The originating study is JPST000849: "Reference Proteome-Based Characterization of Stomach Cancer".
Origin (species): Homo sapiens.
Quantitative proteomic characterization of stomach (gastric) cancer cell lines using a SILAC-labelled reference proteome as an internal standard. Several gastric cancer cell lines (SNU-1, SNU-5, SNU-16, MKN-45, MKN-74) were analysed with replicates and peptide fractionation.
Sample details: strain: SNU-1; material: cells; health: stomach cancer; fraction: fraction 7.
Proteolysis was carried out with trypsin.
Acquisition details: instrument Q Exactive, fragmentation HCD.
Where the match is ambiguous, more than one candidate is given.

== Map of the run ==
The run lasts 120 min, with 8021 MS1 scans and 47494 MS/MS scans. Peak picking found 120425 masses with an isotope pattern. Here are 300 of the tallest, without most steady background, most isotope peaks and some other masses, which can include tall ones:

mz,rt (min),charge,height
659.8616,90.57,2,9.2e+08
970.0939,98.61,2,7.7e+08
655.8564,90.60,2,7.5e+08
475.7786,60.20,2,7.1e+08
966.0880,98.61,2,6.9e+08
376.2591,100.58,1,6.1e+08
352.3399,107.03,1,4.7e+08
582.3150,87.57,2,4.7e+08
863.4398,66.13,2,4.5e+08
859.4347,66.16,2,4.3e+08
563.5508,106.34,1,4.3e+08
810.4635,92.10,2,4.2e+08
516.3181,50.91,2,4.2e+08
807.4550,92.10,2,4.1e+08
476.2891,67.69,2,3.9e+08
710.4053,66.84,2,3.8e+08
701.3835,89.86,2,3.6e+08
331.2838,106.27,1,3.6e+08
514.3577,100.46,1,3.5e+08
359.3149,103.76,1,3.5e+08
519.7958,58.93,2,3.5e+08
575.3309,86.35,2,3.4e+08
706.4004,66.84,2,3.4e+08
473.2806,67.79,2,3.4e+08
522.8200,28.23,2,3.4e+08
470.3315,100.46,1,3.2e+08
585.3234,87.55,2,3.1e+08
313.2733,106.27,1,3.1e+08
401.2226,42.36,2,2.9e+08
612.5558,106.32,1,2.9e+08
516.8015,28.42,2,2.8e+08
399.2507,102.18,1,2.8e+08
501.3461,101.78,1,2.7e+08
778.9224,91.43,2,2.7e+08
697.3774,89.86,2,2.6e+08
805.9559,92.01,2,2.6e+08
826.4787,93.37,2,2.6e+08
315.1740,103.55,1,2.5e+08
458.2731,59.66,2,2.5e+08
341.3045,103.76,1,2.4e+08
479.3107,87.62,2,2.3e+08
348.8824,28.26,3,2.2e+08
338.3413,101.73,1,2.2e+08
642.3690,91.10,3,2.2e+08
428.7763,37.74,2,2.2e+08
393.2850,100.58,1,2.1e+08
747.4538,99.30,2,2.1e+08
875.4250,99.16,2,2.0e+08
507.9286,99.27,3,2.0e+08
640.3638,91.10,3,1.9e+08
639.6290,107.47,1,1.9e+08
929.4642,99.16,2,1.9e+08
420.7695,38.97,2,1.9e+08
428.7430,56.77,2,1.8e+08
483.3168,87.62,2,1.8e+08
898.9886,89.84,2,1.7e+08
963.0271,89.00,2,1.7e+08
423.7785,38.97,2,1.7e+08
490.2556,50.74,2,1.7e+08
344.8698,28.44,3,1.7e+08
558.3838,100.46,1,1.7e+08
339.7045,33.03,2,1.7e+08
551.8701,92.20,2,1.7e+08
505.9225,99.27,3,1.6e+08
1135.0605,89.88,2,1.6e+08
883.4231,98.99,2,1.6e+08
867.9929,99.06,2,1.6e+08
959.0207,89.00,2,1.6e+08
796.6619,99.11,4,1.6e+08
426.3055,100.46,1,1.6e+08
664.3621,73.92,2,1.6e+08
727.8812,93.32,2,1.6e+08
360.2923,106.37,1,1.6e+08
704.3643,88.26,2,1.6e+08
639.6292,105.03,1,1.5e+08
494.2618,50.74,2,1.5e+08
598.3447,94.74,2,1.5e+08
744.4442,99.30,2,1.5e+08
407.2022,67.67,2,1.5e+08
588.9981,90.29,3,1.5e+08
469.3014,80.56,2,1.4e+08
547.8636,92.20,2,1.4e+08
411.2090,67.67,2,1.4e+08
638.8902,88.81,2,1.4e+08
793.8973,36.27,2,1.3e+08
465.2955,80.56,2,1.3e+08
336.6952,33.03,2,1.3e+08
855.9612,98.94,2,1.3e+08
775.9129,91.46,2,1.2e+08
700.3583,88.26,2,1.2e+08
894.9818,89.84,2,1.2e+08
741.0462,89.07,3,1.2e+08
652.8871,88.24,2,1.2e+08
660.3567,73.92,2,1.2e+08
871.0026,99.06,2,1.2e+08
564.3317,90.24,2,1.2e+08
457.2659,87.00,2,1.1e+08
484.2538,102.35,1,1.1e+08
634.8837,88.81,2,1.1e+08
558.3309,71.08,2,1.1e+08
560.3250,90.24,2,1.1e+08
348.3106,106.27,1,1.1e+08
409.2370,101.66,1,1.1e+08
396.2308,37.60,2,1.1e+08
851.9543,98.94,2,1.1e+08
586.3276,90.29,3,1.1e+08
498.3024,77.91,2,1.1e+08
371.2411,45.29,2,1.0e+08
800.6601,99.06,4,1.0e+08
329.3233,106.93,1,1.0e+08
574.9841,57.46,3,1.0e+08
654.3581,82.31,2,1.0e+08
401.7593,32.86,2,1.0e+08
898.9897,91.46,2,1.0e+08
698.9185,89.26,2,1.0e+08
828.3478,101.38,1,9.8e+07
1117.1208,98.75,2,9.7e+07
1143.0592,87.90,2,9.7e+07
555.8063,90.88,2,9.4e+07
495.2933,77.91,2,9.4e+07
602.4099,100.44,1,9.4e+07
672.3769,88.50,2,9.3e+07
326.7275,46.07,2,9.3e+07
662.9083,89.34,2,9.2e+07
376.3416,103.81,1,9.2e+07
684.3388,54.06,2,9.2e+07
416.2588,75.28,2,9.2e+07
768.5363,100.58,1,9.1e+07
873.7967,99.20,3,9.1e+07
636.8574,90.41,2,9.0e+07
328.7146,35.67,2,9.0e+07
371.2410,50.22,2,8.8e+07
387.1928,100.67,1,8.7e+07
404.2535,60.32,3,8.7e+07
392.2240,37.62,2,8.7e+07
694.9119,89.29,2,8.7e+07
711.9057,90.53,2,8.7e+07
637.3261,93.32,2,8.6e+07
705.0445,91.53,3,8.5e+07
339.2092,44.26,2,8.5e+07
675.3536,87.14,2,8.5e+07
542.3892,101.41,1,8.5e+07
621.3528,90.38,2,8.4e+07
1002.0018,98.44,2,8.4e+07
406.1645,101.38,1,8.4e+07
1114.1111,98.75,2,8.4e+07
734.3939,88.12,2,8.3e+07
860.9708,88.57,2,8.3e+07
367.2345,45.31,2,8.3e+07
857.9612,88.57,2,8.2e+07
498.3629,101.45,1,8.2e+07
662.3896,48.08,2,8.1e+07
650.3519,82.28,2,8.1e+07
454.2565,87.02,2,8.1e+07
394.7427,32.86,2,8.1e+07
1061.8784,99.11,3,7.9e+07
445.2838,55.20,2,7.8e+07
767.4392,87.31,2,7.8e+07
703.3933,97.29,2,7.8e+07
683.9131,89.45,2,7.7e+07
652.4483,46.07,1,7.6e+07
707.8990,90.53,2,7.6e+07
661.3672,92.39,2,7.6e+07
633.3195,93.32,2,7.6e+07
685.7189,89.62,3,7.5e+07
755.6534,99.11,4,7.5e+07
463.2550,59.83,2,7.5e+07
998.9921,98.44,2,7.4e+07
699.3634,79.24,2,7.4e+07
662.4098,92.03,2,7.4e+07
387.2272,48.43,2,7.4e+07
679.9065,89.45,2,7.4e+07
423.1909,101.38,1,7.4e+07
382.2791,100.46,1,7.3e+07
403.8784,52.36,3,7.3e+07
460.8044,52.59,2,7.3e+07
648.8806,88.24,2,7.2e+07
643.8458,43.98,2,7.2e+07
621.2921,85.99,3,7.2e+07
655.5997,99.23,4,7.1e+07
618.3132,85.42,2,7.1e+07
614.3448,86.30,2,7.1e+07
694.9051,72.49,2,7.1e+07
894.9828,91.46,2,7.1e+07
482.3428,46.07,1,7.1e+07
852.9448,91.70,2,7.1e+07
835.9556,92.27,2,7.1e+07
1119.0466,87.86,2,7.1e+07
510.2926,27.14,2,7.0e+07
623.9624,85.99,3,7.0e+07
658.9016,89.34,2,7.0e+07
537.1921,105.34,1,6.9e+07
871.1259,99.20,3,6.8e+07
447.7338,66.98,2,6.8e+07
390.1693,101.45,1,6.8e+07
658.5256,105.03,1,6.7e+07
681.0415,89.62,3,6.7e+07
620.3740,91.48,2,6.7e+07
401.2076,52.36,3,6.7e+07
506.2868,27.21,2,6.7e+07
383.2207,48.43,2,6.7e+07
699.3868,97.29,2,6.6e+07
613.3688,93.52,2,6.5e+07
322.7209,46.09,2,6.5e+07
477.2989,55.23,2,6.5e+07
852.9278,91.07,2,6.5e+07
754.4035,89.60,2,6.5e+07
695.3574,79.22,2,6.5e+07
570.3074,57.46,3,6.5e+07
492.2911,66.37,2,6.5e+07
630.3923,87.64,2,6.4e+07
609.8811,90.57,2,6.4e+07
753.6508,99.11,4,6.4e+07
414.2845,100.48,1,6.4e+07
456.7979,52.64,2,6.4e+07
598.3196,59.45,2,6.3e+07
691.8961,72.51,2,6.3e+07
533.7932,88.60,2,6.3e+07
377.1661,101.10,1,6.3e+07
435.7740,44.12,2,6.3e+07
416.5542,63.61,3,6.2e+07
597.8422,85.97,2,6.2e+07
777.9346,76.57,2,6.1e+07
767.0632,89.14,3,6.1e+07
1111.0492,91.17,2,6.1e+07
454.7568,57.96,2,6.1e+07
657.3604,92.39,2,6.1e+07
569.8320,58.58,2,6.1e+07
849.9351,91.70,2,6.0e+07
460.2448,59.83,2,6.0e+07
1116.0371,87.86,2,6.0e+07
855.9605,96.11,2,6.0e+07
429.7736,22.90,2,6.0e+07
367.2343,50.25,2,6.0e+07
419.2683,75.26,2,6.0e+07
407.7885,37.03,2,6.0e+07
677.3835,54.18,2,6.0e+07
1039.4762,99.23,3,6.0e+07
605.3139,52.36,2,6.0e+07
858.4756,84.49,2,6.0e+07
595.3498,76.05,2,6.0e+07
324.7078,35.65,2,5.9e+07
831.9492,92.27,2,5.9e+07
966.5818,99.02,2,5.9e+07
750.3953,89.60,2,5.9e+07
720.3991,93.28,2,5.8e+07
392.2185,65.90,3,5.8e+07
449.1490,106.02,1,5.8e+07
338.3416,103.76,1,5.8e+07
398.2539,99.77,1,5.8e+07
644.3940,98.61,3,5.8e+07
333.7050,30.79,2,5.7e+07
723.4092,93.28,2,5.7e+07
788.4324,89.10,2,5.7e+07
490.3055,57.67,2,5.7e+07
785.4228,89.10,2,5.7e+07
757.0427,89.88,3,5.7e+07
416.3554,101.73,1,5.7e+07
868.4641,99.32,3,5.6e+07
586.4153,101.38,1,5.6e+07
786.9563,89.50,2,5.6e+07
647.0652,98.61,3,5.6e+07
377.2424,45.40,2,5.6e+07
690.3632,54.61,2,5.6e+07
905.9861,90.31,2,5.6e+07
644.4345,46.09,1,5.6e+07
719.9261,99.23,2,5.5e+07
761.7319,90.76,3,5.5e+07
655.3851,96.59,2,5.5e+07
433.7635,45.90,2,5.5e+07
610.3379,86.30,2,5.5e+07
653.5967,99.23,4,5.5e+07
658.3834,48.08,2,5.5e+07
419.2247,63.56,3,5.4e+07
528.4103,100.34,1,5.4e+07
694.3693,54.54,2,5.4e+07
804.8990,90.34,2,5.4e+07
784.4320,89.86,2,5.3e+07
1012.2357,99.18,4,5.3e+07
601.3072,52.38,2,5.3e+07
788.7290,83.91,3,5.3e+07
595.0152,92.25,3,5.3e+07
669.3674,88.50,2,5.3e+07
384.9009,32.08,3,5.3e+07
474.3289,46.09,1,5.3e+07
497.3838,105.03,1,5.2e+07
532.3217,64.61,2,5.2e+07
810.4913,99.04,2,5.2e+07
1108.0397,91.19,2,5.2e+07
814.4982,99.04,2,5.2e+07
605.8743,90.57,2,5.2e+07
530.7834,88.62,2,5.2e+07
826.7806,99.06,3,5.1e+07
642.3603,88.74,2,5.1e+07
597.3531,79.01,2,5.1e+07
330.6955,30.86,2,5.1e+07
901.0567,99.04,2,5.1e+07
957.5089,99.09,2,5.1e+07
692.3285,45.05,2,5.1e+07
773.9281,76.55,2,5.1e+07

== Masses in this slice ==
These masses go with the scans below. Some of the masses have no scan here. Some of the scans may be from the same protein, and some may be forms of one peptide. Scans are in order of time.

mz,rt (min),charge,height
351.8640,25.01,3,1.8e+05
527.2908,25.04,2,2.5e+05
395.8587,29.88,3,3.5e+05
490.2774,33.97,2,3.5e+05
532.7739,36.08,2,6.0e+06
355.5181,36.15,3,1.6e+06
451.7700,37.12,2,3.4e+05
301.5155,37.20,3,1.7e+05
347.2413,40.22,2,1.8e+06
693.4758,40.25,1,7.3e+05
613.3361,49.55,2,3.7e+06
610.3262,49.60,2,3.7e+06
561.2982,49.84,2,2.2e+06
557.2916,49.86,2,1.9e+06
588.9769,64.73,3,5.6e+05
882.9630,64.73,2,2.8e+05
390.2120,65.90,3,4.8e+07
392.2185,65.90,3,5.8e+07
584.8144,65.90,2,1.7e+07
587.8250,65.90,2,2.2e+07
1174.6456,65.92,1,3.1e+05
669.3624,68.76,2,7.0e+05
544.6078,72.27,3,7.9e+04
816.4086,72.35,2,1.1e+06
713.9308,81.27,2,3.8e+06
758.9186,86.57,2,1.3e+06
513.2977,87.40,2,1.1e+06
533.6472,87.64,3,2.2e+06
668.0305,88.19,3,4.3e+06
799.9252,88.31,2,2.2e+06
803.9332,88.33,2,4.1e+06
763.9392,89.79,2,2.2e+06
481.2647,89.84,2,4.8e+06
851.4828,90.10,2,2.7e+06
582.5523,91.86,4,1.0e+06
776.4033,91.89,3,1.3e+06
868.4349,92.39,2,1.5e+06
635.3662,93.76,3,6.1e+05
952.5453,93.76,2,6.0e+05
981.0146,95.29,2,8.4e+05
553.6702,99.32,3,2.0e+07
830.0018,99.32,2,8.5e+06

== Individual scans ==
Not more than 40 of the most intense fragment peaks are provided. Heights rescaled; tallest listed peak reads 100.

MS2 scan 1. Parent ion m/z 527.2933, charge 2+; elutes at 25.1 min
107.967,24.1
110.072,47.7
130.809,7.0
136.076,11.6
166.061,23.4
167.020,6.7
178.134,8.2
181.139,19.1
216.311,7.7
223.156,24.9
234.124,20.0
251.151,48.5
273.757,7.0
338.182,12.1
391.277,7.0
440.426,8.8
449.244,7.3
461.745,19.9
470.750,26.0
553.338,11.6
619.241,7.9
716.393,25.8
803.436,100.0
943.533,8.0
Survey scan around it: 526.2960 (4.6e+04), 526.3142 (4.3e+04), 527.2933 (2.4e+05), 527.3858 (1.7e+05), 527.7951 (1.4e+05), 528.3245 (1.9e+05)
Peptide call: LHSYATSIR(+6) 99%
Protein: Isocitrate dehydrogenase [NAD] subunit gamma, mitochondrial (IDH3G, P51553)
Assignments: 181.139: y1; 553.338: y5; 716.393: y6; 803.436: y7; 470.750: y8 2+; 251.151: b2; 338.182: b3; 461.745: y8-H2O 2+; 223.156: a2; 110.072: imm. H; 136.076: imm. Y

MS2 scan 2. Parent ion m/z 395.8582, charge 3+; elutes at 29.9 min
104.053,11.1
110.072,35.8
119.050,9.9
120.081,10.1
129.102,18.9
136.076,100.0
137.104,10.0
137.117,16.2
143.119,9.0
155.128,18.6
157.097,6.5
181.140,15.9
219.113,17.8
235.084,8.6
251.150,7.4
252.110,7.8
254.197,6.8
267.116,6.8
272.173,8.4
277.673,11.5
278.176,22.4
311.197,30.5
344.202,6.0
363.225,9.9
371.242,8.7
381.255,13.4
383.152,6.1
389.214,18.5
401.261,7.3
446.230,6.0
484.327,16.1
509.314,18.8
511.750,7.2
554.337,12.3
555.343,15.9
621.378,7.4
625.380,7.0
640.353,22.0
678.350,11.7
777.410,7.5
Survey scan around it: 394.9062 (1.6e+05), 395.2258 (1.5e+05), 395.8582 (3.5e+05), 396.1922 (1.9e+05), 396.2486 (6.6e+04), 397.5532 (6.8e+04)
Peptide call: YMNHMQSLR(+6) 99%
Protein: E3 ubiquitin-protein ligase ARIH1 (ARIH1, Q9Y4X5)
Assignments: 181.140: y1; 381.255: y3; 509.314: y4; 640.353: y5; 777.410: y6; 389.214: y6 2+; 446.230: y7 2+; 511.750: y8 2+; 267.116: a2; 252.110: NH internal; 383.152: MNH internal; 104.053: imm. M; 110.072: imm. H; 136.076: imm. Y

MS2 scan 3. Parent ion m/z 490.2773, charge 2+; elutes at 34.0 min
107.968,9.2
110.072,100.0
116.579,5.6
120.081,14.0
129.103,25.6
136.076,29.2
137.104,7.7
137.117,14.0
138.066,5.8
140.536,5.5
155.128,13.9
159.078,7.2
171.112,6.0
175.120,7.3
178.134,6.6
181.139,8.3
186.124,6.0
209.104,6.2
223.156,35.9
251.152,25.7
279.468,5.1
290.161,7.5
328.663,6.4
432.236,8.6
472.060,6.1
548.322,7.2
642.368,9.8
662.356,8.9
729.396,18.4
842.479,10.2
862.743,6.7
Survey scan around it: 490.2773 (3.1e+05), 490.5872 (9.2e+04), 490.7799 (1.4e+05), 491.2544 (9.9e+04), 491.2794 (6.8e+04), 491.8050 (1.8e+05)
Peptide call: HLSPLNYK(+8) 99%
Protein: Mechanosensitive cation channel TMEM63A (TMEM63A, O94886)
Assignments: 155.128: y1; 432.236: y3; 642.368: y5; 729.396: y6; 842.479: y7; 251.152: b2; 548.322: b5; 662.356: b6; 137.117: y1-H2O; 223.156: a2; 110.072: imm. H; 136.076: imm. Y

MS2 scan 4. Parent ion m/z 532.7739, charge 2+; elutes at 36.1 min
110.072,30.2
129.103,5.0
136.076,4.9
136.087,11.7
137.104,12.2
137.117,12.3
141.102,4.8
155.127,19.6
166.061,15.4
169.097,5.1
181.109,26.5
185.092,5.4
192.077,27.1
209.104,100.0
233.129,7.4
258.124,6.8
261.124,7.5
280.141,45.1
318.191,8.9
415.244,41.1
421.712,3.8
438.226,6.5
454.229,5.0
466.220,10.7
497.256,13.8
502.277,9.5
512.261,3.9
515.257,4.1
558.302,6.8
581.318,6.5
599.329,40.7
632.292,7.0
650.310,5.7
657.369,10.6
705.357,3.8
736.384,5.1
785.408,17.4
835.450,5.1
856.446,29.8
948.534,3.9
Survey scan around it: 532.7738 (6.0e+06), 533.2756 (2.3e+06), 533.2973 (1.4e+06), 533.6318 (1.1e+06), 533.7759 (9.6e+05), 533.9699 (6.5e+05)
Peptide call: AHAWPSPYK(+8) 99%
Protein: Retinoic acid-induced protein 3 (GPRC5A, Q8NFJ5)
Assignments: 155.127: y1; 318.191: y2; 415.244: y3; 502.277: y4; 599.329: y5; 785.408: y6; 856.446: y7; 497.256: y8 2+; 209.104: b2; 280.141: b3; 466.220: b4; 650.310: b6; 137.117: y1-H2O; 581.318: y5-H2O; 632.292: b6-H2O; 181.109: a2; 438.226: a4; 185.092: PS internal; 233.129: PY-CO internal; 258.124: AW internal; 261.124: PY internal; 110.072: imm. H; 136.076: imm. Y

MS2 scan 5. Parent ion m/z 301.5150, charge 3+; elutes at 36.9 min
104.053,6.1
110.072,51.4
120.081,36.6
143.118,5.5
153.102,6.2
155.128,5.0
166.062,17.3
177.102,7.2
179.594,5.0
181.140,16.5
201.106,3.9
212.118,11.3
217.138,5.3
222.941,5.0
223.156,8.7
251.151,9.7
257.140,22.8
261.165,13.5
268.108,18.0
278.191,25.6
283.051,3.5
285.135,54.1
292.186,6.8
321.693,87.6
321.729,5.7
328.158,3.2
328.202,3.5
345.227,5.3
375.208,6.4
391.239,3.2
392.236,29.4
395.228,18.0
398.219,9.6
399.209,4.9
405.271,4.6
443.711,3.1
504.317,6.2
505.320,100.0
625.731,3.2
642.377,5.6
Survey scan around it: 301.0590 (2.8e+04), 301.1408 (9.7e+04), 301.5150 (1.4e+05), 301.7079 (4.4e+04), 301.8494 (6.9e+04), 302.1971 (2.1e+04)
Peptide call: IFHINPR(+6) 99%
Protein: DNA-directed RNA polymerase II subunit RPB1 (POLR2A, P24928)
Assignments: 181.140: y1; 278.191: y2; 392.236: y3; 505.320: y4; 642.377: y5; 321.693: y5 2+; 395.228: y6 2+; 398.219: b3; 375.208: y3-NH3; 223.156: HI-CO internal; 251.151: HI internal; 257.140: FH-CO internal; 285.135: FH internal; 110.072: imm. H; 120.081: imm. F

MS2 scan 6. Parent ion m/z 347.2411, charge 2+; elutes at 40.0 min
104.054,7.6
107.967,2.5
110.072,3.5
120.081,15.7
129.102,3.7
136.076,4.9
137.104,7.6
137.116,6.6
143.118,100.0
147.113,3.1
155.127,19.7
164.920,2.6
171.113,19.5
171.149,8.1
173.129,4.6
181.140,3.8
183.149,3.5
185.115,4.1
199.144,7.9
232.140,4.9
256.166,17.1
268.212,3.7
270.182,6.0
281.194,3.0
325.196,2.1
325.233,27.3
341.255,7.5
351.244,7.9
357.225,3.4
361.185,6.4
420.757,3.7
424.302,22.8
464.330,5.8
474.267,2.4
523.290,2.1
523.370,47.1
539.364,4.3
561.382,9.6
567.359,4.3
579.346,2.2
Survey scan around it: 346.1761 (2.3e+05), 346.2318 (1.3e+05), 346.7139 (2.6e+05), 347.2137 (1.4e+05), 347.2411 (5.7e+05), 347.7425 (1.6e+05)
Peptide call: GIVVGIK(+8) 99%
Protein: Fructose-bisphosphate aldolase C (ALDOC, P09972) (or a close relative)
Assignments: 155.127: y1; 268.212: y2; 325.233: y3; 424.302: y4; 523.370: y5; 171.113: b2; 270.182: b3; 137.116: y1-H2O; 351.244: b4-H2O; 143.118: a2; 171.149: VV-CO internal; 199.144: VV internal; 256.166: VVG internal

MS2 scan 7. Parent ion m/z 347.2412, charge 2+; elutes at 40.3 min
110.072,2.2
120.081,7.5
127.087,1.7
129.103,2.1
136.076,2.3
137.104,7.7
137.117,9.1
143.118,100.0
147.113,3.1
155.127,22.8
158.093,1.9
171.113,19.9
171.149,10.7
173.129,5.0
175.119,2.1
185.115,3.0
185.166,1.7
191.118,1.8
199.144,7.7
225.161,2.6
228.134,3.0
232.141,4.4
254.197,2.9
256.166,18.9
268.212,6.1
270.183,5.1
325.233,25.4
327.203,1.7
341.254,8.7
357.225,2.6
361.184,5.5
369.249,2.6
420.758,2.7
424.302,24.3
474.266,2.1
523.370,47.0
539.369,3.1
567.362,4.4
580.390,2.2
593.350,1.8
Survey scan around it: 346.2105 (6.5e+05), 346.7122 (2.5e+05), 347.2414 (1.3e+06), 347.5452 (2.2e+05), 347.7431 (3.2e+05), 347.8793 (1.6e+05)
The same precursor as scan 6 and at about the same time. Recurring here: scan 6's b2, b3, y1, y2, y3, y4 and y5.
Peptide call: GIVVGIK(+8) 99%
Protein: Fructose-bisphosphate aldolase C (ALDOC, P09972) (or a close relative)
Assignments: 155.127: y1; 268.212: y2; 325.233: y3; 424.302: y4; 523.370: y5; 171.113: b2; 270.183: b3; 369.249: b4; 137.117: y1-H2O; 143.118: a2; 341.254: a4; 171.149: VV-CO internal; 199.144: VV internal; 256.166: VVG internal

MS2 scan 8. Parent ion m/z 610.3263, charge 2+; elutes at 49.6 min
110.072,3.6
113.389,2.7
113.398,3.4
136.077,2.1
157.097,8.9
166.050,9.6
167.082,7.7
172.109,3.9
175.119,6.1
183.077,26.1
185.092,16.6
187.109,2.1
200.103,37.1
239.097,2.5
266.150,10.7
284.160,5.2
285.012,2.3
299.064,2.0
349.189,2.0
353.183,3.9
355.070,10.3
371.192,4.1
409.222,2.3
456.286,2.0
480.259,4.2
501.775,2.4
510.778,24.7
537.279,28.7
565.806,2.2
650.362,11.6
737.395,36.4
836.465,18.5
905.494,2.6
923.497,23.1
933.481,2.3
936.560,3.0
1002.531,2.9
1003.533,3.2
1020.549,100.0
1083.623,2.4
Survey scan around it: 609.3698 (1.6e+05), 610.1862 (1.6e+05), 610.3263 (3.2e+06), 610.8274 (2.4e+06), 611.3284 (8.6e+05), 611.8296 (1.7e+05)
Peptide call: AQPSVSLGAAYR 99%
Protein: RNA-binding protein 14 (RBM14, Q96PK6)
Assignments: 175.119: y1; 409.222: y3; 480.259: y4; 537.279: y5; 650.362: y6; 737.395: y7; 836.465: y8; 923.497: y9; 1020.549: y10; 510.778: y10 2+; 200.103: b2; 905.494: y9-H2O; 1002.531: y10-H2O; 501.775: y10-H2O 2+; 565.806: y11-H2O 2+; 183.077: b2-NH3; 172.109: a2; 157.097: PS-CO internal; 167.082: PS-H2O internal; 185.092: PS internal; 187.109: SV internal; 266.150: PSV-H2O internal; 284.160: PSV internal; 371.192: PSVS internal; 136.077: imm. Y; 1003.533: y10-H2O isotope

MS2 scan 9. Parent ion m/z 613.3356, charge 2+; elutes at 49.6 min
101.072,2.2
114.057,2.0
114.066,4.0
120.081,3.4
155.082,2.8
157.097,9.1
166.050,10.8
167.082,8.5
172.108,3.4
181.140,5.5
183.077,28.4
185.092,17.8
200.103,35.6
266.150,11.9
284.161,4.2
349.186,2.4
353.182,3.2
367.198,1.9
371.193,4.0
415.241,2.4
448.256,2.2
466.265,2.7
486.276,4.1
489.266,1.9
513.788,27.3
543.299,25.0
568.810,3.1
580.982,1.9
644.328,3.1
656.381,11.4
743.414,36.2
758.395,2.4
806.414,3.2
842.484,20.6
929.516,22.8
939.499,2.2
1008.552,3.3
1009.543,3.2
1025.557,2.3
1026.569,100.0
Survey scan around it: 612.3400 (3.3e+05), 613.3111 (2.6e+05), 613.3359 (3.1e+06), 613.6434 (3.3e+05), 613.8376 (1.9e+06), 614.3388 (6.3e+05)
Relative to scan 8, the neutral mass is about 6.02 Da heavier. The peaks in common include that scan's b2. Moved by the same mass: scan 8's y1 to 181.140, y3 to 415.241, y4 to 486.276, y5 to 543.299, y6 to 656.381.
Peptide call: AQPSVSLGAAYR(+6) 99%
Protein: RNA-binding protein 14 (RBM14, Q96PK6)
Assignments: 181.140: y1; 415.241: y3; 486.276: y4; 543.299: y5; 656.381: y6; 743.414: y7; 842.484: y8; 929.516: y9; 1026.569: y10; 513.788: y10 2+; 200.103: b2; 1008.552: y10-H2O; 1009.543: y10-NH3; 568.810: y11-H2O 2+; 183.077: b2-NH3; 172.108: a2; 157.097: PS-CO internal; 167.082: PS-H2O internal; 185.092: PS internal; 266.150: PSV-H2O internal; 284.161: PSV internal; 371.193: PSVS internal; 101.072: imm. Q

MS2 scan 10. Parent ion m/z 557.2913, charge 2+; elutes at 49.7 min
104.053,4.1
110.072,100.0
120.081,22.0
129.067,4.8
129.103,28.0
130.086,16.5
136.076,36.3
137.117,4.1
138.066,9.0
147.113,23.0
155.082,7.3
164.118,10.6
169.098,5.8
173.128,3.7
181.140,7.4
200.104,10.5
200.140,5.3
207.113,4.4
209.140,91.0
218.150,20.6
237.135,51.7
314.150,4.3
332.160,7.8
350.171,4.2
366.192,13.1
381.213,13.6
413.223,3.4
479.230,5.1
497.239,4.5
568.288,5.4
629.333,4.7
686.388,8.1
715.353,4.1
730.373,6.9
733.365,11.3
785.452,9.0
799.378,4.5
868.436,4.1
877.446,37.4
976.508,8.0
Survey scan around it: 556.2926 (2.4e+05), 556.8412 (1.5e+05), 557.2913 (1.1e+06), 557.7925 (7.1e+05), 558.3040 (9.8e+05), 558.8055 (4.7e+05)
Peptide call: HVFTTFYAK 99%
Protein: Transmembrane protein 70, mitochondrial (TMEM70, Q9BUB7)
Assignments: 147.113: y1; 218.150: y2; 381.213: y3; 629.333: y5; 730.373: y6; 877.446: y7; 976.508: y8; 237.135: b2; 733.365: b6; 129.103: y1-H2O; 130.086: y1-NH3; 200.140: y2-H2O; 366.192: b3-H2O; 568.288: b5-H2O; 715.353: b6-H2O; 209.140: a2; 332.160: FTT-H2O internal; 350.171: FTT internal; 497.239: FTTF internal; 110.072: imm. H; 120.081: imm. F; 136.076: imm. Y

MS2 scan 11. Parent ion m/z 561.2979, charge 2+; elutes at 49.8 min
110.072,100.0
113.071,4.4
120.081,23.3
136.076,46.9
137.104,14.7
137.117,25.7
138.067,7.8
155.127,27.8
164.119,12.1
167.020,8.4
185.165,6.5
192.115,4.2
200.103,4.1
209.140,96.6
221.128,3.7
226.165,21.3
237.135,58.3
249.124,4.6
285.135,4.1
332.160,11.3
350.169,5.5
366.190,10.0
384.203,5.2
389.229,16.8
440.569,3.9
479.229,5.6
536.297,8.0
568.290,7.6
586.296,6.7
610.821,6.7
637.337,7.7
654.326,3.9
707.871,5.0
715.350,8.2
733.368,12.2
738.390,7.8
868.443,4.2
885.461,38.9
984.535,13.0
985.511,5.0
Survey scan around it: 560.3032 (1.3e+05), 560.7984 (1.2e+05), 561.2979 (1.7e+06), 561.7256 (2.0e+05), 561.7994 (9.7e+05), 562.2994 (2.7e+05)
Relative to scan 10, this peptide measures about 8.01 Da heavier. The peaks in common include that scan's b2 and b6. Moved by the same mass: scan 10's y1 to 155.127, y2 to 226.165, y3 to 389.229, y5 to 637.337, y6 to 738.390.
Peptide call: HVFTTFYAK(+8) 99%
Protein: Transmembrane protein 70, mitochondrial (TMEM70, Q9BUB7)
Assignments: 155.127: y1; 226.165: y2; 389.229: y3; 536.297: y4; 637.337: y5; 738.390: y6; 885.461: y7; 984.535: y8; 237.135: b2; 384.203: b3; 586.296: b5; 733.368: b6; 137.117: y1-H2O; 868.443: y7-NH3; 366.190: b3-H2O; 568.290: b5-H2O; 715.350: b6-H2O; 209.140: a2; 221.128: FT-CO internal; 249.124: FT internal; 332.160: FTT-H2O internal; 350.169: FTT internal; 110.072: imm. H; 120.081: imm. F; 136.076: imm. Y

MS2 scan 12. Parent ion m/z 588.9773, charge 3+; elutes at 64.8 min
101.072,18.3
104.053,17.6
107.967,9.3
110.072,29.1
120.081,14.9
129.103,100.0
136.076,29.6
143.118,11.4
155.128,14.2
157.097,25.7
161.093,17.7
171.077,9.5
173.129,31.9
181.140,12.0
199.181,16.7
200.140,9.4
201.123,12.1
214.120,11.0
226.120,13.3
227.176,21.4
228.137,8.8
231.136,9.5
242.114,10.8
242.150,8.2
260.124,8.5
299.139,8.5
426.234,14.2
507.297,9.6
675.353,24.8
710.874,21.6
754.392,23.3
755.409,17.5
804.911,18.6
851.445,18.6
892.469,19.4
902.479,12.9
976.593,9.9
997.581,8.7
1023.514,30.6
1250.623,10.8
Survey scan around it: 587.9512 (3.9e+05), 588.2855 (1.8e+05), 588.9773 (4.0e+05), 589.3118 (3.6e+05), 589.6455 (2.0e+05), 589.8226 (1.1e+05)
Peptide call: GVTSAVNIMHSSLQQGK(+8) 99%
Protein: Conserved oligomeric Golgi complex subunit 4 (COG4, Q9H9E3)
Assignments: 155.128: y1; 755.409: y7; 892.469: y8; 1023.514: y9; 1250.623: y11; 675.353: y12 2+; 710.874: y13 2+; 754.392: y14 2+; 804.911: y15 2+; 157.097: b2; 226.120: y4-NH3 2+; 129.103: a2; 173.129: VT-CO internal; 201.123: VT internal; 214.120: VN internal; 242.114: TSA-H2O internal; 242.150: LQ internal; 260.124: TSA internal; 101.072: imm. Q; 104.053: imm. M; 110.072: imm. H

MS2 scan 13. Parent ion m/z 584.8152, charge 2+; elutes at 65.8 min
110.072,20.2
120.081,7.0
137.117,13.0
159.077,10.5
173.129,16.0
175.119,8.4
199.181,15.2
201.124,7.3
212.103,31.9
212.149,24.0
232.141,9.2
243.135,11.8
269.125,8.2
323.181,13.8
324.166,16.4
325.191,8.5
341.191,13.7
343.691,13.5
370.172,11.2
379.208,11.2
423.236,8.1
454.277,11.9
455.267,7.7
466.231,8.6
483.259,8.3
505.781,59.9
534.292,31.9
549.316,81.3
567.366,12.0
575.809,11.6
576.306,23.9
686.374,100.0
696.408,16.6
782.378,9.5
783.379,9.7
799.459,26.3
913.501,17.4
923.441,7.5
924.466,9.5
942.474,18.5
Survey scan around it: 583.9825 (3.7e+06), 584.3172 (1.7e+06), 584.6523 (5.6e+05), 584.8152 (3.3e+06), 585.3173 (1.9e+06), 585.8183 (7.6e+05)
Peptide call: TGPNLHGLFGR 99%
Protein: Cytochrome c (CYCS, P99999)
Assignments: 175.119: y1; 232.141: y2; 379.208: y3; 549.316: y5; 686.374: y6; 343.691: y6 2+; 799.459: y7; 913.501: y8; 505.781: y9 2+; 534.292: y10 2+; 159.077: b2; 370.172: b4; 483.259: b5; 466.231: b5-NH3; 575.809: precursor-H2O 2+; 576.306: precursor-NH3 2+; 212.103: PN internal; 269.125: GPN internal; 110.072: imm. H; 120.081: imm. F

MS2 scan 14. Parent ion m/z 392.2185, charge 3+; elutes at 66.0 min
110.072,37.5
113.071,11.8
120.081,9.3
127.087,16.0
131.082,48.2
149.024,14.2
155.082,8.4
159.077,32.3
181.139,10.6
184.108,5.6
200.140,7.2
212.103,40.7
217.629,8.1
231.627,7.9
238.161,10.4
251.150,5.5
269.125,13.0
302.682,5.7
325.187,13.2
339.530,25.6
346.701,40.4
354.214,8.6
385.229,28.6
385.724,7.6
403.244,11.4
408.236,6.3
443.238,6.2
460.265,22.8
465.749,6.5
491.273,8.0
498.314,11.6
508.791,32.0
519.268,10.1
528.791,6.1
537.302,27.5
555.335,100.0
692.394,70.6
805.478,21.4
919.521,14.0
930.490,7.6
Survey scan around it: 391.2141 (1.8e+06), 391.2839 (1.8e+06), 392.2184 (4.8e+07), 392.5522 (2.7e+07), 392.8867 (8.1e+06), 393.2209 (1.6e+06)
Relative to scan 13, the neutral mass is about 6.02 Da heavier. Recurring here: that scan's b2. Shifted by that mass: scan 13's y1 to 181.139, y2 to 238.161, y3 to 385.229, y5 to 555.335, y6 to 692.394.
Peptide call: TGPNLHGLFGR(+6) 99%
Protein: Cytochrome c (CYCS, P99999)
Assignments: 181.139: y1; 238.161: y2; 385.229: y3; 498.314: y4; 555.335: y5; 692.394: y6; 346.701: y6 2+; 805.478: y7; 403.244: y7 2+; 919.521: y8; 460.265: y8 2+; 508.791: y9 2+; 339.530: y9 3+; 537.302: y10 2+; 159.077: b2; 528.791: y10-NH3 2+; 131.082: a2; 127.087: GP-CO internal; 155.082: GP internal; 184.108: PN-CO internal; 212.103: PN internal; 251.150: LH internal; 269.125: GPN internal; 325.187: PNL internal; 519.268: PNLHG internal; 110.072: imm. H; 120.081: imm. F

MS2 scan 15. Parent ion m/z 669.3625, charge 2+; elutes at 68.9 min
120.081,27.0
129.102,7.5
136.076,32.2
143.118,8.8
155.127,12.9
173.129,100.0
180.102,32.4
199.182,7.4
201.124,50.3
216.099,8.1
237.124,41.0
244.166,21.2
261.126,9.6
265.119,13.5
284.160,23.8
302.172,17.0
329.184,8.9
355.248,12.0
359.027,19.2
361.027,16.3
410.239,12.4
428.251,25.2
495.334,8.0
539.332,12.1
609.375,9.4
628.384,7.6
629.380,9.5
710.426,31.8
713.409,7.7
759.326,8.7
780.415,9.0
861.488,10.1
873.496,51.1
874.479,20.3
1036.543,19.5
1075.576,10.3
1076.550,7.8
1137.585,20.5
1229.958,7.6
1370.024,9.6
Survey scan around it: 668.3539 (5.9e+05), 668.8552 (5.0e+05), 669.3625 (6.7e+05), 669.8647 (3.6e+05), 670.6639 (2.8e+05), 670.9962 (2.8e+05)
Peptide call: SLTYYTNLQVK(+8) 99%
Protein: Mechanosensitive cation channel TMEM63A (TMEM63A, O94886)
Assignments: 155.127: y1; 495.334: y4; 609.375: y5; 710.426: y6; 873.496: y7; 1036.543: y8; 1137.585: y9; 201.124: b2; 302.172: b3; 428.251: y7-H2O 2+; 284.160: b3-H2O; 173.129: a2; 216.099: TN internal; 237.124: TY-CO internal; 265.119: TY internal; 136.076: imm. Y

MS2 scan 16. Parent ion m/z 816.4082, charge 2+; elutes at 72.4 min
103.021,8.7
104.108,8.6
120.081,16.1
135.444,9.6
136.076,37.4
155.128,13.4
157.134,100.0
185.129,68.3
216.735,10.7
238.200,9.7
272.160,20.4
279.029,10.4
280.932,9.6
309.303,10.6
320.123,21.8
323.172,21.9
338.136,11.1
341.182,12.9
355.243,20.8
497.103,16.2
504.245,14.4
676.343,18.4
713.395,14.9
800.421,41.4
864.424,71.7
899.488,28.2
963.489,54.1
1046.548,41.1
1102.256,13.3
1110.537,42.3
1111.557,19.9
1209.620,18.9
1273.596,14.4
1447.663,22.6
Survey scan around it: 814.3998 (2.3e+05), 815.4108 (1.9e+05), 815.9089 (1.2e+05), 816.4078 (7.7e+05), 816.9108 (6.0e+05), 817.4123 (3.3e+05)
Peptide call: AISSYFVSTM(ox)SSSIK(+8) 99%
Protein: Core histone macro-H2A.1 (MACROH2A1, O75367)
Assignments: 155.128: y1; 355.243: y3; 676.343: y6; 864.424: y8; 963.489: y9; 185.129: b2; 272.160: b3; 713.395: y7-CH4SO; 800.421: y8-CH4SO; 899.488: y9-CH4SO; 1209.620: y11-CH4SO; 341.182: b4-H2O; 504.245: b5-H2O; 157.134: a2; 320.123: SSY-H2O internal; 338.136: SSY internal; 120.081: imm. F; 136.076: imm. Y

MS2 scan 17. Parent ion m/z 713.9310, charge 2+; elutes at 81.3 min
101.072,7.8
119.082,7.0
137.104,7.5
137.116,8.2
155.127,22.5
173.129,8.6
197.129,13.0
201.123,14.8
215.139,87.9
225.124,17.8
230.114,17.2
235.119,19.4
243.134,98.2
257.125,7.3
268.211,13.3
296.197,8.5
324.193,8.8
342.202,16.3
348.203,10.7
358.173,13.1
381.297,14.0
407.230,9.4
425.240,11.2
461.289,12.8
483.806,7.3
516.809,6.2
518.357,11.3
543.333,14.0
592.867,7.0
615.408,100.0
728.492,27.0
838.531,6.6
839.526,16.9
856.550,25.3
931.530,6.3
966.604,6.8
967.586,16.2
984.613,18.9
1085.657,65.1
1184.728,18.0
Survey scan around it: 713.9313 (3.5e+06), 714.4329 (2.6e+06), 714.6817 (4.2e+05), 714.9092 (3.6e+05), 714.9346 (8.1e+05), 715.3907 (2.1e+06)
Peptide call: ELVTQQLPHLLK(+8) 99%
Protein: Protein S100-A13 (S100A13, Q99584)
Assignments: 155.127: y1; 268.211: y2; 381.297: y3; 518.357: y4; 615.408: y5; 728.492: y6; 856.550: y7; 984.613: y8; 1085.657: y9; 543.333: y9 2+; 1184.728: y10; 592.867: y10 2+; 243.134: b2; 342.202: b3; 137.116: y1-H2O; 839.526: y7-NH3; 967.586: y8-NH3; 225.124: b2-H2O; 324.193: b3-H2O; 425.240: b4-H2O; 215.139: a2; 173.129: VT-CO internal; 201.123: VT internal; 230.114: TQ internal; 235.119: PH internal; 257.125: QQ internal; 348.203: LPH internal; 358.173: TQQ internal; 461.289: LPHL internal; 101.072: imm. Q

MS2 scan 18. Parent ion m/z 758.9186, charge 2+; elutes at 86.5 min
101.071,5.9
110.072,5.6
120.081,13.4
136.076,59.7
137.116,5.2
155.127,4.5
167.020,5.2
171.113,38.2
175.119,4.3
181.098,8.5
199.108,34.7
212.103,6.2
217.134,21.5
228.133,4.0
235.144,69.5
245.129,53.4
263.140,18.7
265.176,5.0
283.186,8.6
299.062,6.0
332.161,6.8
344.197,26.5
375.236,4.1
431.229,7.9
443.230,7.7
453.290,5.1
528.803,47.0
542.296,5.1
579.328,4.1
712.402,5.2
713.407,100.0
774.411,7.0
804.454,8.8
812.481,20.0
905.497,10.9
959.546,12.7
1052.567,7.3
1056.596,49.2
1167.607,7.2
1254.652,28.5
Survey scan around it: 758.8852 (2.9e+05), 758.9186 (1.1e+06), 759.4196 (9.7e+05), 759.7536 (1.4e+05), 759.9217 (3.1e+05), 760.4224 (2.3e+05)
Peptide call: YVPTPFVPYAVQK(+8) 99%
Protein: Glucose 1,6-bisphosphate synthase (PGM2L1, Q6PCE3)
Assignments: 155.127: y1; 283.186: y2; 453.290: y4; 713.407: y6; 812.481: y7; 959.546: y8; 1056.596: y9; 528.803: y9 2+; 579.328: y10 2+; 263.140: b2; 137.116: y1-H2O; 265.176: y2-H2O; 245.129: b2-H2O; 443.230: b4-H2O; 235.144: a2; 171.113: AV internal; 181.098: PT-H2O internal; 199.108: PT internal; 228.133: VQ internal; 332.161: PYA internal; 344.197: PFV internal; 431.229: VPYA internal; 542.296: PTPFV internal; 101.071: imm. Q; 120.081: imm. F; 136.076: imm. Y

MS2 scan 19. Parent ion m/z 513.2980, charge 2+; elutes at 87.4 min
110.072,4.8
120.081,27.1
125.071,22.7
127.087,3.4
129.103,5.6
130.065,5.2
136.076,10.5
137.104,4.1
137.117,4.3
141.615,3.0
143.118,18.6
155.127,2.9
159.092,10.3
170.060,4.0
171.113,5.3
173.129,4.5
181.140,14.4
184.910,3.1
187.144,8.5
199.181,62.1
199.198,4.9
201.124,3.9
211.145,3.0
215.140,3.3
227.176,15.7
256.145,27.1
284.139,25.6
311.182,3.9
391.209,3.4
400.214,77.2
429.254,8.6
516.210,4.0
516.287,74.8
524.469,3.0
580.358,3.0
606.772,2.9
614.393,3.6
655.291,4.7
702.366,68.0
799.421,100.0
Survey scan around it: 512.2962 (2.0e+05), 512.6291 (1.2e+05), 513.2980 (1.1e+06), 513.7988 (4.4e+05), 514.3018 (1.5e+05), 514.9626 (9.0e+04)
Peptide call: ILPWSTFR(+6) 99%
Protein: DNA-directed RNA polymerase II subunit RPB1 (POLR2A, P24928)
Assignments: 181.140: y1; 429.254: y3; 516.287: y4; 702.366: y5; 799.421: y6; 400.214: y6 2+; 227.176: b2; 311.182: y2-NH3; 391.209: y6-H2O 2+; 199.181: a2; 211.145: LP internal; 256.145: PW-CO internal; 284.139: PW internal; 120.081: imm. F; 159.092: imm. W

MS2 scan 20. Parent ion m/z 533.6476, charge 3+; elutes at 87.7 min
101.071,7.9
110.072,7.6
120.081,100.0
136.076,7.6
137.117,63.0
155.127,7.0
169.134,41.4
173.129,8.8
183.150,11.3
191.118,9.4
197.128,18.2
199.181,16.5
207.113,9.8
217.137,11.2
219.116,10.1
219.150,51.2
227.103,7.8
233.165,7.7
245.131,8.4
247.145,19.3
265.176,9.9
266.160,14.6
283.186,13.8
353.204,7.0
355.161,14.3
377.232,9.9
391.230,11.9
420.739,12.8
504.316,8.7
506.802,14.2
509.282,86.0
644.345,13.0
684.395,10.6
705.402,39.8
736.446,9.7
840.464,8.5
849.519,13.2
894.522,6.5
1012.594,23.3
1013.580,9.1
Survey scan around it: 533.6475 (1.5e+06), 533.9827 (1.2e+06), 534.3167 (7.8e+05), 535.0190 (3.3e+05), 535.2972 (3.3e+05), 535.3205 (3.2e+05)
Peptide call: VFGFK(+8)PPIPVPEQK(+8) 99%
Protein: Glucose 1,6-bisphosphate synthase (PGM2L1, Q6PCE3)
Assignments: 155.127: y1; 283.186: y2; 509.282: y4; 705.402: y6; 353.204: y6 2+; 1012.594: y9; 506.802: y9 2+; 247.145: b2; 684.395: b6; 391.230: b7 2+; 894.522: b8; 137.117: y1-H2O; 265.176: y2-H2O; 266.160: y2-NH3; 219.150: a2; 169.134: PV-CO internal; 197.128: PV internal; 227.103: PE internal; 355.161: PEQ internal; 504.316: PPIPV internal; 101.071: imm. Q; 120.081: imm. F

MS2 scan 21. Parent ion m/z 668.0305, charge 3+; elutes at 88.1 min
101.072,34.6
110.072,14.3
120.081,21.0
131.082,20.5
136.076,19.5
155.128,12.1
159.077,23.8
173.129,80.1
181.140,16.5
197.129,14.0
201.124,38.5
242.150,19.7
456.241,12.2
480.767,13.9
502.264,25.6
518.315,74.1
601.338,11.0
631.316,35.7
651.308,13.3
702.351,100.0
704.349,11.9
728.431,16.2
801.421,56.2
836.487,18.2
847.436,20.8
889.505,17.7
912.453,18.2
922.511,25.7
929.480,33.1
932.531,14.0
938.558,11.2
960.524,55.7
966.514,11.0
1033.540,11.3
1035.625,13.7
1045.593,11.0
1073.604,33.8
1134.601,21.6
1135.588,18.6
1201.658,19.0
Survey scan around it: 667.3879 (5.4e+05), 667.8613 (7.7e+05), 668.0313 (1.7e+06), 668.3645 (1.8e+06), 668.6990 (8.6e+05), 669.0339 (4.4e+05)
Peptide call: ASGDSAR(+6)PVLLQVAESAYR(+6) 99%
Protein: Electrogenic aspartate/glutamate antiporter SLC25A13, mitochondrial (SLC25A13, Q9UJS0)
Assignments: 181.140: y1; 502.264: y4; 631.316: y5; 702.351: y6; 801.421: y7; 929.480: y8; 836.487: y15 2+; 922.511: y17 2+; 159.077: b2; 651.308: b7; 847.436: b9; 960.524: b10; 480.767: b10 2+; 1073.604: b11; 1201.658: b12; 601.338: b12 2+; 912.453: y8-NH3; 456.241: y8-H2O 2+; 131.082: a2; 932.531: a10; 197.129: PV internal; 242.150: LQ internal; 101.072: imm. Q; 136.076: imm. Y

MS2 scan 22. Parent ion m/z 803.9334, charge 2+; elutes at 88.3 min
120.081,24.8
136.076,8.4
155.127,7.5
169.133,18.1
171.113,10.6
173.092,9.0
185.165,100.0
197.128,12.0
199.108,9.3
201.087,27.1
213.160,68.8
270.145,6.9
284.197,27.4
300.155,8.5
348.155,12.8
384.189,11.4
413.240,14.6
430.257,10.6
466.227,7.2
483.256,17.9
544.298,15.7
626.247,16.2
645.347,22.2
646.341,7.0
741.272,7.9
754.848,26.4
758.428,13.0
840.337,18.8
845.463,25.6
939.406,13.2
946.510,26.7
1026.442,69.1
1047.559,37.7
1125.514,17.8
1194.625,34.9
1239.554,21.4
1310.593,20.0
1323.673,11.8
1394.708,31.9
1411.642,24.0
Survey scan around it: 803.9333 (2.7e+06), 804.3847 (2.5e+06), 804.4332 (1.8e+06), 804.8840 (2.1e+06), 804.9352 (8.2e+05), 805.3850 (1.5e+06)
Peptide call: LVAEFTTSLTNFQK(+8) 99%
Protein: Syntaxin-7 (STX7, O15400)
Assignments: 155.127: y1; 430.257: y3; 544.298: y4; 645.347: y5; 758.428: y6; 845.463: y7; 946.510: y8; 1047.559: y9; 1194.625: y10; 1323.673: y11; 1394.708: y12; 213.160: b2; 284.197: b3; 413.240: b4; 185.165: a2; 171.113: VA internal; 173.092: AE-CO internal; 201.087: AE internal; 300.155: VAE internal; 348.155: AEF internal; 120.081: imm. F

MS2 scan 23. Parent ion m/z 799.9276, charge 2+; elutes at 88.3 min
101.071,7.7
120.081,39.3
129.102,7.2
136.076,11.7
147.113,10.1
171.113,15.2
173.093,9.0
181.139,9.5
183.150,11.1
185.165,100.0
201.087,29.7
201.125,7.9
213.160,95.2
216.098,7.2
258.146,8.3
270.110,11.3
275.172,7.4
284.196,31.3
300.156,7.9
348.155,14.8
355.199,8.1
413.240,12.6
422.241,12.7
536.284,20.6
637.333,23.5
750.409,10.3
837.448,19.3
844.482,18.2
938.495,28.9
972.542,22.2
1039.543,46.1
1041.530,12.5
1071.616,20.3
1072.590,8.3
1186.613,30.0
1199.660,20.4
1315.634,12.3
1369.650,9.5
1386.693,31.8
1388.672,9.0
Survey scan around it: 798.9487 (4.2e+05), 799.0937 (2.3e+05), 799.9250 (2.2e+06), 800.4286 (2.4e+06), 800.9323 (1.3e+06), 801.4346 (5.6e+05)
Compared with scan 22, this peptide measures about 8.01 Da lighter. Shared peaks include scan 22's b2, b3 and b4. Moved by the same mass: that scan's y1 to 147.113, y3 to 422.241, y4 to 536.284, y5 to 637.333, y6 to 750.409.
Peptide call: LVAEFTTSLTNFQK 99%
Protein: Syntaxin-7 (STX7, O15400)
Assignments: 147.113: y1; 275.172: y2; 422.241: y3; 536.284: y4; 637.333: y5; 750.409: y6; 837.448: y7; 938.495: y8; 1039.543: y9; 1186.613: y10; 1386.693: y12; 213.160: b2; 284.196: b3; 413.240: b4; 129.102: y1-H2O; 258.146: y2-NH3; 185.165: a2; 171.113: VA internal; 173.093: AE-CO internal; 201.087: AE internal; 201.125: SL internal; 216.098: TN internal; 300.156: VAE internal; 348.155: AEF internal; 101.071: imm. Q; 120.081: imm. F

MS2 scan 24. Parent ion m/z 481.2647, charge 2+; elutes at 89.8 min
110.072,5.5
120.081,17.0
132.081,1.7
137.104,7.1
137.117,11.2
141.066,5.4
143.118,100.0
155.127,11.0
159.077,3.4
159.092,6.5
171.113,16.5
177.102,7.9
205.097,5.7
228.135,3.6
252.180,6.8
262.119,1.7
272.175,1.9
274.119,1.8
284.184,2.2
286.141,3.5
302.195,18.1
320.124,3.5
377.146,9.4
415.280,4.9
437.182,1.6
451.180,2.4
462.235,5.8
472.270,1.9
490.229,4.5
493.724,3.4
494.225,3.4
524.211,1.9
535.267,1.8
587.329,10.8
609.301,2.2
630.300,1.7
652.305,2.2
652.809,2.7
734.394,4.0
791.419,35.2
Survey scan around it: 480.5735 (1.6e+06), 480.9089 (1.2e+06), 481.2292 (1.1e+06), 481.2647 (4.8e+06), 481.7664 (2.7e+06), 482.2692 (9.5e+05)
Peptide call: GIGFGDIFK(+8) 99%
Protein: CD2-associated protein (CD2AP, Q9Y5K6)
Assignments: 155.127: y1; 302.195: y2; 415.280: y3; 587.329: y5; 734.394: y6; 791.419: y7; 171.113: b2; 228.135: b3; 137.117: y1-H2O; 284.184: y2-H2O; 143.118: a2; 177.102: GF-CO internal; 205.097: GF internal; 262.119: GFG internal; 286.141: GDI internal; 320.124: FGD internal; 377.146: GFGD internal; 120.081: imm. F

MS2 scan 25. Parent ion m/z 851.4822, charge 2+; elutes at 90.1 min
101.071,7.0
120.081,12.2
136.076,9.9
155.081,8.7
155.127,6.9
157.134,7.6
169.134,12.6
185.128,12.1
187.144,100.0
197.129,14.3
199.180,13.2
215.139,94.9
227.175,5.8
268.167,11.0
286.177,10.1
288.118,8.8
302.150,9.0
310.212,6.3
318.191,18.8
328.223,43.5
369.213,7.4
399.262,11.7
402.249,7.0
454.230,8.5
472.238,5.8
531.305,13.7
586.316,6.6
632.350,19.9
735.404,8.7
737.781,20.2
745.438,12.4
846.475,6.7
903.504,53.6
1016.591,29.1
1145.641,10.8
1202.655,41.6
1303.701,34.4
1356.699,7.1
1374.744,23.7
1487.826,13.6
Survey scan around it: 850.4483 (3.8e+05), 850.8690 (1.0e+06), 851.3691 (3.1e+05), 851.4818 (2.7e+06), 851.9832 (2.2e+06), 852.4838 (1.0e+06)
Peptide call: TILATGELGTLTNVYK(+8) 99%
Protein: Deoxyribose-phosphate aldolase (DERA, Q9Y315)
Assignments: 155.127: y1; 318.191: y2; 531.305: y4; 632.350: y5; 745.438: y6; 846.475: y7; 903.504: y8; 1016.591: y9; 1145.641: y10; 1202.655: y11; 1303.701: y12; 1374.744: y13; 1487.826: y14; 215.139: b2; 328.223: b3; 399.262: b4; 735.404: y14-H2O 2+; 197.129: b2-H2O; 310.212: b3-H2O; 187.144: a2; 157.134: LA-CO internal; 185.128: LA internal; 199.180: IL-CO internal; 227.175: IL internal; 268.167: LAT-H2O internal; 286.177: LAT internal; 288.118: TGE internal; 136.076: imm. Y

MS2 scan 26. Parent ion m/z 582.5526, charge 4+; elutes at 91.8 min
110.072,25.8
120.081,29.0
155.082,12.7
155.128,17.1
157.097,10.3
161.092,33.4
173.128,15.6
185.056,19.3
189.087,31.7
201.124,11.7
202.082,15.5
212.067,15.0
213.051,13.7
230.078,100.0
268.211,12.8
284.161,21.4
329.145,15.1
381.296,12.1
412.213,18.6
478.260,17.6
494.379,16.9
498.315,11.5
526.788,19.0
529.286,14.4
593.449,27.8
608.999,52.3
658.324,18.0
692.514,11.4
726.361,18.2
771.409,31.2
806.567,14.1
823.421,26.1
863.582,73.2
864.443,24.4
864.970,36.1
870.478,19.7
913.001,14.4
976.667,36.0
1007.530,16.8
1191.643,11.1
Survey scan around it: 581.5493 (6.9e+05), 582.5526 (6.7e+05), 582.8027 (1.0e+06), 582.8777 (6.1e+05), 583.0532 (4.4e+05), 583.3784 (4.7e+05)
Peptide call: DNVSSPGGATIHALHVLESGGFR(+6) 90%
Protein: Pyrroline-5-carboxylate reductase 1, mitochondrial (PYCR1, P32322)
Assignments: 529.286: y5; 658.324: y6; 771.409: y7; 870.478: y8; 1007.530: y9; 913.001: y18 2+; 608.999: y18 3+; 230.078: b2; 329.145: b3; 212.067: b2-H2O; 213.051: b2-NH3; 202.082: a2; 155.082: PG internal; 110.072: imm. H; 120.081: imm. F

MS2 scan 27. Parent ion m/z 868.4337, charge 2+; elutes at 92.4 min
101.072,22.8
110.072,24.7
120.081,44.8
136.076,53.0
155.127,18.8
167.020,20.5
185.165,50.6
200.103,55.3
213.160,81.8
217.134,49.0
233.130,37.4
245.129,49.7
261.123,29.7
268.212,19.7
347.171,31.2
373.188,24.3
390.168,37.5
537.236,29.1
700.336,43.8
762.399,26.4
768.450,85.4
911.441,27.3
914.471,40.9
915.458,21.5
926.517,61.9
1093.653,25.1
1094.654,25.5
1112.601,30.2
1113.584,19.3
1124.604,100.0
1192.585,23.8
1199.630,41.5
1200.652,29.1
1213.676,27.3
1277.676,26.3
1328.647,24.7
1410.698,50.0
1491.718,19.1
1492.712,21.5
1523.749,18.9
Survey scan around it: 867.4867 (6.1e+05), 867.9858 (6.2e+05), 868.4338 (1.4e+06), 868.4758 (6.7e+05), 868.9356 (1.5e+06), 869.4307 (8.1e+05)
Peptide call: FPYESWGTPFQQLK(+8) 99%
Protein: Dual specificity mitogen-activated protein kinase kinase 3 (MAP2K3, P46734)
Assignments: 155.127: y1; 268.212: y2; 768.450: y6; 926.517: y8; 1112.601: y9; 1199.630: y10; 245.129: b2; 537.236: b4; 217.134: a2; 373.188: PFQ internal; 390.168: PYE internal; 101.072: imm. Q; 120.081: imm. F; 136.076: imm. Y

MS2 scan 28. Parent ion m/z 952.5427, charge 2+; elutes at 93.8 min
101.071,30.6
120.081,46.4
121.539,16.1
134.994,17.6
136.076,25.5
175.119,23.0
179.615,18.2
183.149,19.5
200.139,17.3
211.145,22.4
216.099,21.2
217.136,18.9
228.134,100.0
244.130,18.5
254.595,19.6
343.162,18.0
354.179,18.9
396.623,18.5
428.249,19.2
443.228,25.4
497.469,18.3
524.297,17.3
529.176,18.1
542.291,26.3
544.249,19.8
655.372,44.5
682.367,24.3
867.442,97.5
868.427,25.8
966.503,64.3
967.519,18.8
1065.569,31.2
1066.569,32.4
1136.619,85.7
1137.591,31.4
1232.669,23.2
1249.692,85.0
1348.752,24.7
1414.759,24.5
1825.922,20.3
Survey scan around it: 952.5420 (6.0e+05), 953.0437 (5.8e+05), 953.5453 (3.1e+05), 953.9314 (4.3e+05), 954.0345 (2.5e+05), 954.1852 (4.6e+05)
Peptide call: INISQVIAVVGQQNVEGK(+8) 99%
Protein: DNA-directed RNA polymerase II subunit RPB1 (POLR2A, P24928)
Assignments: 682.367: y6; 867.442: y8; 966.503: y9; 1065.569: y10; 1136.619: y11; 1249.692: y12; 1348.752: y13; 228.134: b2; 428.249: b4; 655.372: b6; 524.297: y10-H2O 2+; 1232.669: y12-NH3; 200.139: a2; 343.162: NVE internal; 101.071: imm. Q; 1066.569: y10 isotope

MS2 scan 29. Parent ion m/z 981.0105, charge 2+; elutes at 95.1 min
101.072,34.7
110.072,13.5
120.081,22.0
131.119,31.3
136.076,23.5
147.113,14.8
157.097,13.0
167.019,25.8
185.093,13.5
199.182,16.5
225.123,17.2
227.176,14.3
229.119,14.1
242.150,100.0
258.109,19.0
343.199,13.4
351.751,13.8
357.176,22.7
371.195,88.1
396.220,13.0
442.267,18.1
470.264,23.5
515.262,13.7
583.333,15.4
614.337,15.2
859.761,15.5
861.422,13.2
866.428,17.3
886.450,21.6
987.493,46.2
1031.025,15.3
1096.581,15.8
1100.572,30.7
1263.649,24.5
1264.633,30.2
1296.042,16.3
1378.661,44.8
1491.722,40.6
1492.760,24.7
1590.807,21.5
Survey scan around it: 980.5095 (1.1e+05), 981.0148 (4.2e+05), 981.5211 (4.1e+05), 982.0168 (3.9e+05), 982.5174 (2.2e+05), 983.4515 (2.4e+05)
Peptide call: LQEVLDYLTNSASLQMK(+8) 99%
Protein: NEDD8-activating enzyme E1 catalytic subunit (UBA3, Q8TBC4)
Assignments: 614.337: y5; 886.450: y8; 987.493: y9; 1100.572: y10; 1263.649: y11; 1378.661: y12; 1491.722: y13; 1590.807: y14; 242.150: b2; 371.195: b3; 470.264: b4; 583.333: b5; 861.422: b7; 225.123: b2-NH3; 343.199: a3; 357.176: QEV internal; 136.076: imm. Y

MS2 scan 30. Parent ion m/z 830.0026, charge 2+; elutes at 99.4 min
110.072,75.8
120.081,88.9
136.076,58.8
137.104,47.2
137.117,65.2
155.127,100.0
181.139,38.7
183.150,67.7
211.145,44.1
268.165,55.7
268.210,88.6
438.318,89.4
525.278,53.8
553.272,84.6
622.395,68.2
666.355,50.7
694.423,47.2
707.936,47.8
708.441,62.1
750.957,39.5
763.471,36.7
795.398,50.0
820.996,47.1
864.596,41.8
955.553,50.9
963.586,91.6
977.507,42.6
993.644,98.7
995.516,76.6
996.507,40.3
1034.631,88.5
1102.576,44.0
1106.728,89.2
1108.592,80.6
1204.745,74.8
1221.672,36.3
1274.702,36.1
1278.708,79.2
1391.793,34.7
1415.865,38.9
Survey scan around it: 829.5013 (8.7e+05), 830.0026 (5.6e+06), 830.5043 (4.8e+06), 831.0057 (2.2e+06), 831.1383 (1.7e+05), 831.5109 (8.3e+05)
Peptide call: SALSGHLETVILGLLK(+8) 99%
Protein: Annexin A2 (ANXA2, P07355) (or a close relative)
Assignments: 155.127: y1; 268.210: y2; 438.318: y4; 864.596: y8; 993.644: y9; 1106.728: y10; 622.395: y11 2+; 694.423: y13 2+; 750.957: y14 2+; 553.272: b6; 666.355: b7; 795.398: b8; 995.516: b10; 1108.592: b11; 1221.672: b12; 1278.708: b13; 1391.793: b14; 137.117: y1-H2O; 977.507: b10-H2O; 525.278: a6; 820.996: precursor-H2O 2+; 110.072: imm. H

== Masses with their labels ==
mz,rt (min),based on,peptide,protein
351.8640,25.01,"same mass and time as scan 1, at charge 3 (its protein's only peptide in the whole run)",LHSYATSIR(+6),IDH3G (rests on one peptide)
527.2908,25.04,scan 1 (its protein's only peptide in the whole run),LHSYATSIR(+6),IDH3G (rests on one peptide)
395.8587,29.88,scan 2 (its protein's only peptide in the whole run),YMNHMQSLR(+6),ARIH1 (rests on one peptide)
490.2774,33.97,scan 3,HLSPLNYK(+8),TMEM63A
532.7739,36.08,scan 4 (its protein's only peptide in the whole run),AHAWPSPYK(+8),GPRC5A (rests on one peptide)
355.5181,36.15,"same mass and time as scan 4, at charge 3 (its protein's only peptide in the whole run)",AHAWPSPYK(+8),GPRC5A (rests on one peptide)
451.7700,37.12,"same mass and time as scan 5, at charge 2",IFHINPR(+6),POLR2A
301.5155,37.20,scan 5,IFHINPR(+6),POLR2A
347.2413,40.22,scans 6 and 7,GIVVGIK(+8),ALDOC (or a close relative)
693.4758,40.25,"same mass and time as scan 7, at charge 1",GIVVGIK(+8),ALDOC (or a close relative)
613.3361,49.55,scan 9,AQPSVSLGAAYR(+6),RBM14
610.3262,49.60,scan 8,AQPSVSLGAAYR,RBM14
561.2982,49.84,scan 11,HVFTTFYAK(+8),TMEM70
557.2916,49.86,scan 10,HVFTTFYAK,TMEM70
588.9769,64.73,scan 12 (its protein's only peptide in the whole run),GVTSAVNIMHSSLQQGK(+8),COG4 (rests on one peptide)
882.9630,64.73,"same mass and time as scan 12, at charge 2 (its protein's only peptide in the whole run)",GVTSAVNIMHSSLQQGK(+8),COG4 (rests on one peptide)
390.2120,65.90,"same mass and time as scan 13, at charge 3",TGPNLHGLFGR,CYCS
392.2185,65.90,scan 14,TGPNLHGLFGR(+6),CYCS
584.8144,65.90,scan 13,TGPNLHGLFGR,CYCS
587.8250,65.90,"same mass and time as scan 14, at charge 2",TGPNLHGLFGR(+6),CYCS
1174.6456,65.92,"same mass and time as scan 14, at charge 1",TGPNLHGLFGR(+6),CYCS
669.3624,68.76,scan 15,SLTYYTNLQVK(+8),TMEM63A
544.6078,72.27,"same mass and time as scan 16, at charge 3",AISSYFVSTM(ox)SSSIK(+8),MACROH2A1
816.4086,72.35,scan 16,AISSYFVSTM(ox)SSSIK(+8),MACROH2A1
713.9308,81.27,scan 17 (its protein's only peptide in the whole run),ELVTQQLPHLLK(+8),S100A13 (rests on one peptide)
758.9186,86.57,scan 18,YVPTPFVPYAVQK(+8),PGM2L1
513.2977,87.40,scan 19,ILPWSTFR(+6),POLR2A
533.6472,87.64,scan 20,VFGFK(+8)PPIPVPEQK(+8),PGM2L1
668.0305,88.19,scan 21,ASGDSAR(+6)PVLLQVAESAYR(+6),SLC25A13
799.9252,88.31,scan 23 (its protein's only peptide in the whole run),LVAEFTTSLTNFQK,STX7 (rests on one peptide)
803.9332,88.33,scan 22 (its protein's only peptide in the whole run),LVAEFTTSLTNFQK(+8),STX7 (rests on one peptide)
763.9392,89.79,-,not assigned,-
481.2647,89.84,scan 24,GIGFGDIFK(+8),CD2AP
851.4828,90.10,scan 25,TILATGELGTLTNVYK(+8),DERA
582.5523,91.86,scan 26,DNVSSPGGATIHALHVLESGGFR(+6),PYCR1
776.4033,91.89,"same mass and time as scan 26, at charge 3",DNVSSPGGATIHALHVLESGGFR(+6),PYCR1
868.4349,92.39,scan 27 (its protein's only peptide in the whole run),FPYESWGTPFQQLK(+8),MAP2K3 (rests on one peptide)
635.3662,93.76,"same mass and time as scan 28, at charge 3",INISQVIAVVGQQNVEGK(+8),POLR2A
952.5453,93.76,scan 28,INISQVIAVVGQQNVEGK(+8),POLR2A
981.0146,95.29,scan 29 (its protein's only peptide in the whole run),LQEVLDYLTNSASLQMK(+8),UBA3 (rests on one peptide)
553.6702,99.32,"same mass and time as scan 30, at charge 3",SALSGHLETVILGLLK(+8),ANXA2 (or a close relative)
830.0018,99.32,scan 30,SALSGHLETVILGLLK(+8),ANXA2 (or a close relative)

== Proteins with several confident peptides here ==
- Scans 3 and 15: 2 peptides of Mechanosensitive cation channel TMEM63A (TMEM63A, O94886). These scans cover residues 282-292 and 722-729 of its 807 residues.
- Scans 5, 19 and 28: 3 peptides of DNA-directed RNA polymerase II subunit RPB1 (POLR2A, P24928). These scans cover residues 476-483, 779-796 and 993-999 of its 1970 residues.
- Scans 18 and 20: 2 peptides of Glucose 1,6-bisphosphate synthase (PGM2L1, Q6PCE3). These scans cover residues 151-163 and 279-292 of its 622 residues.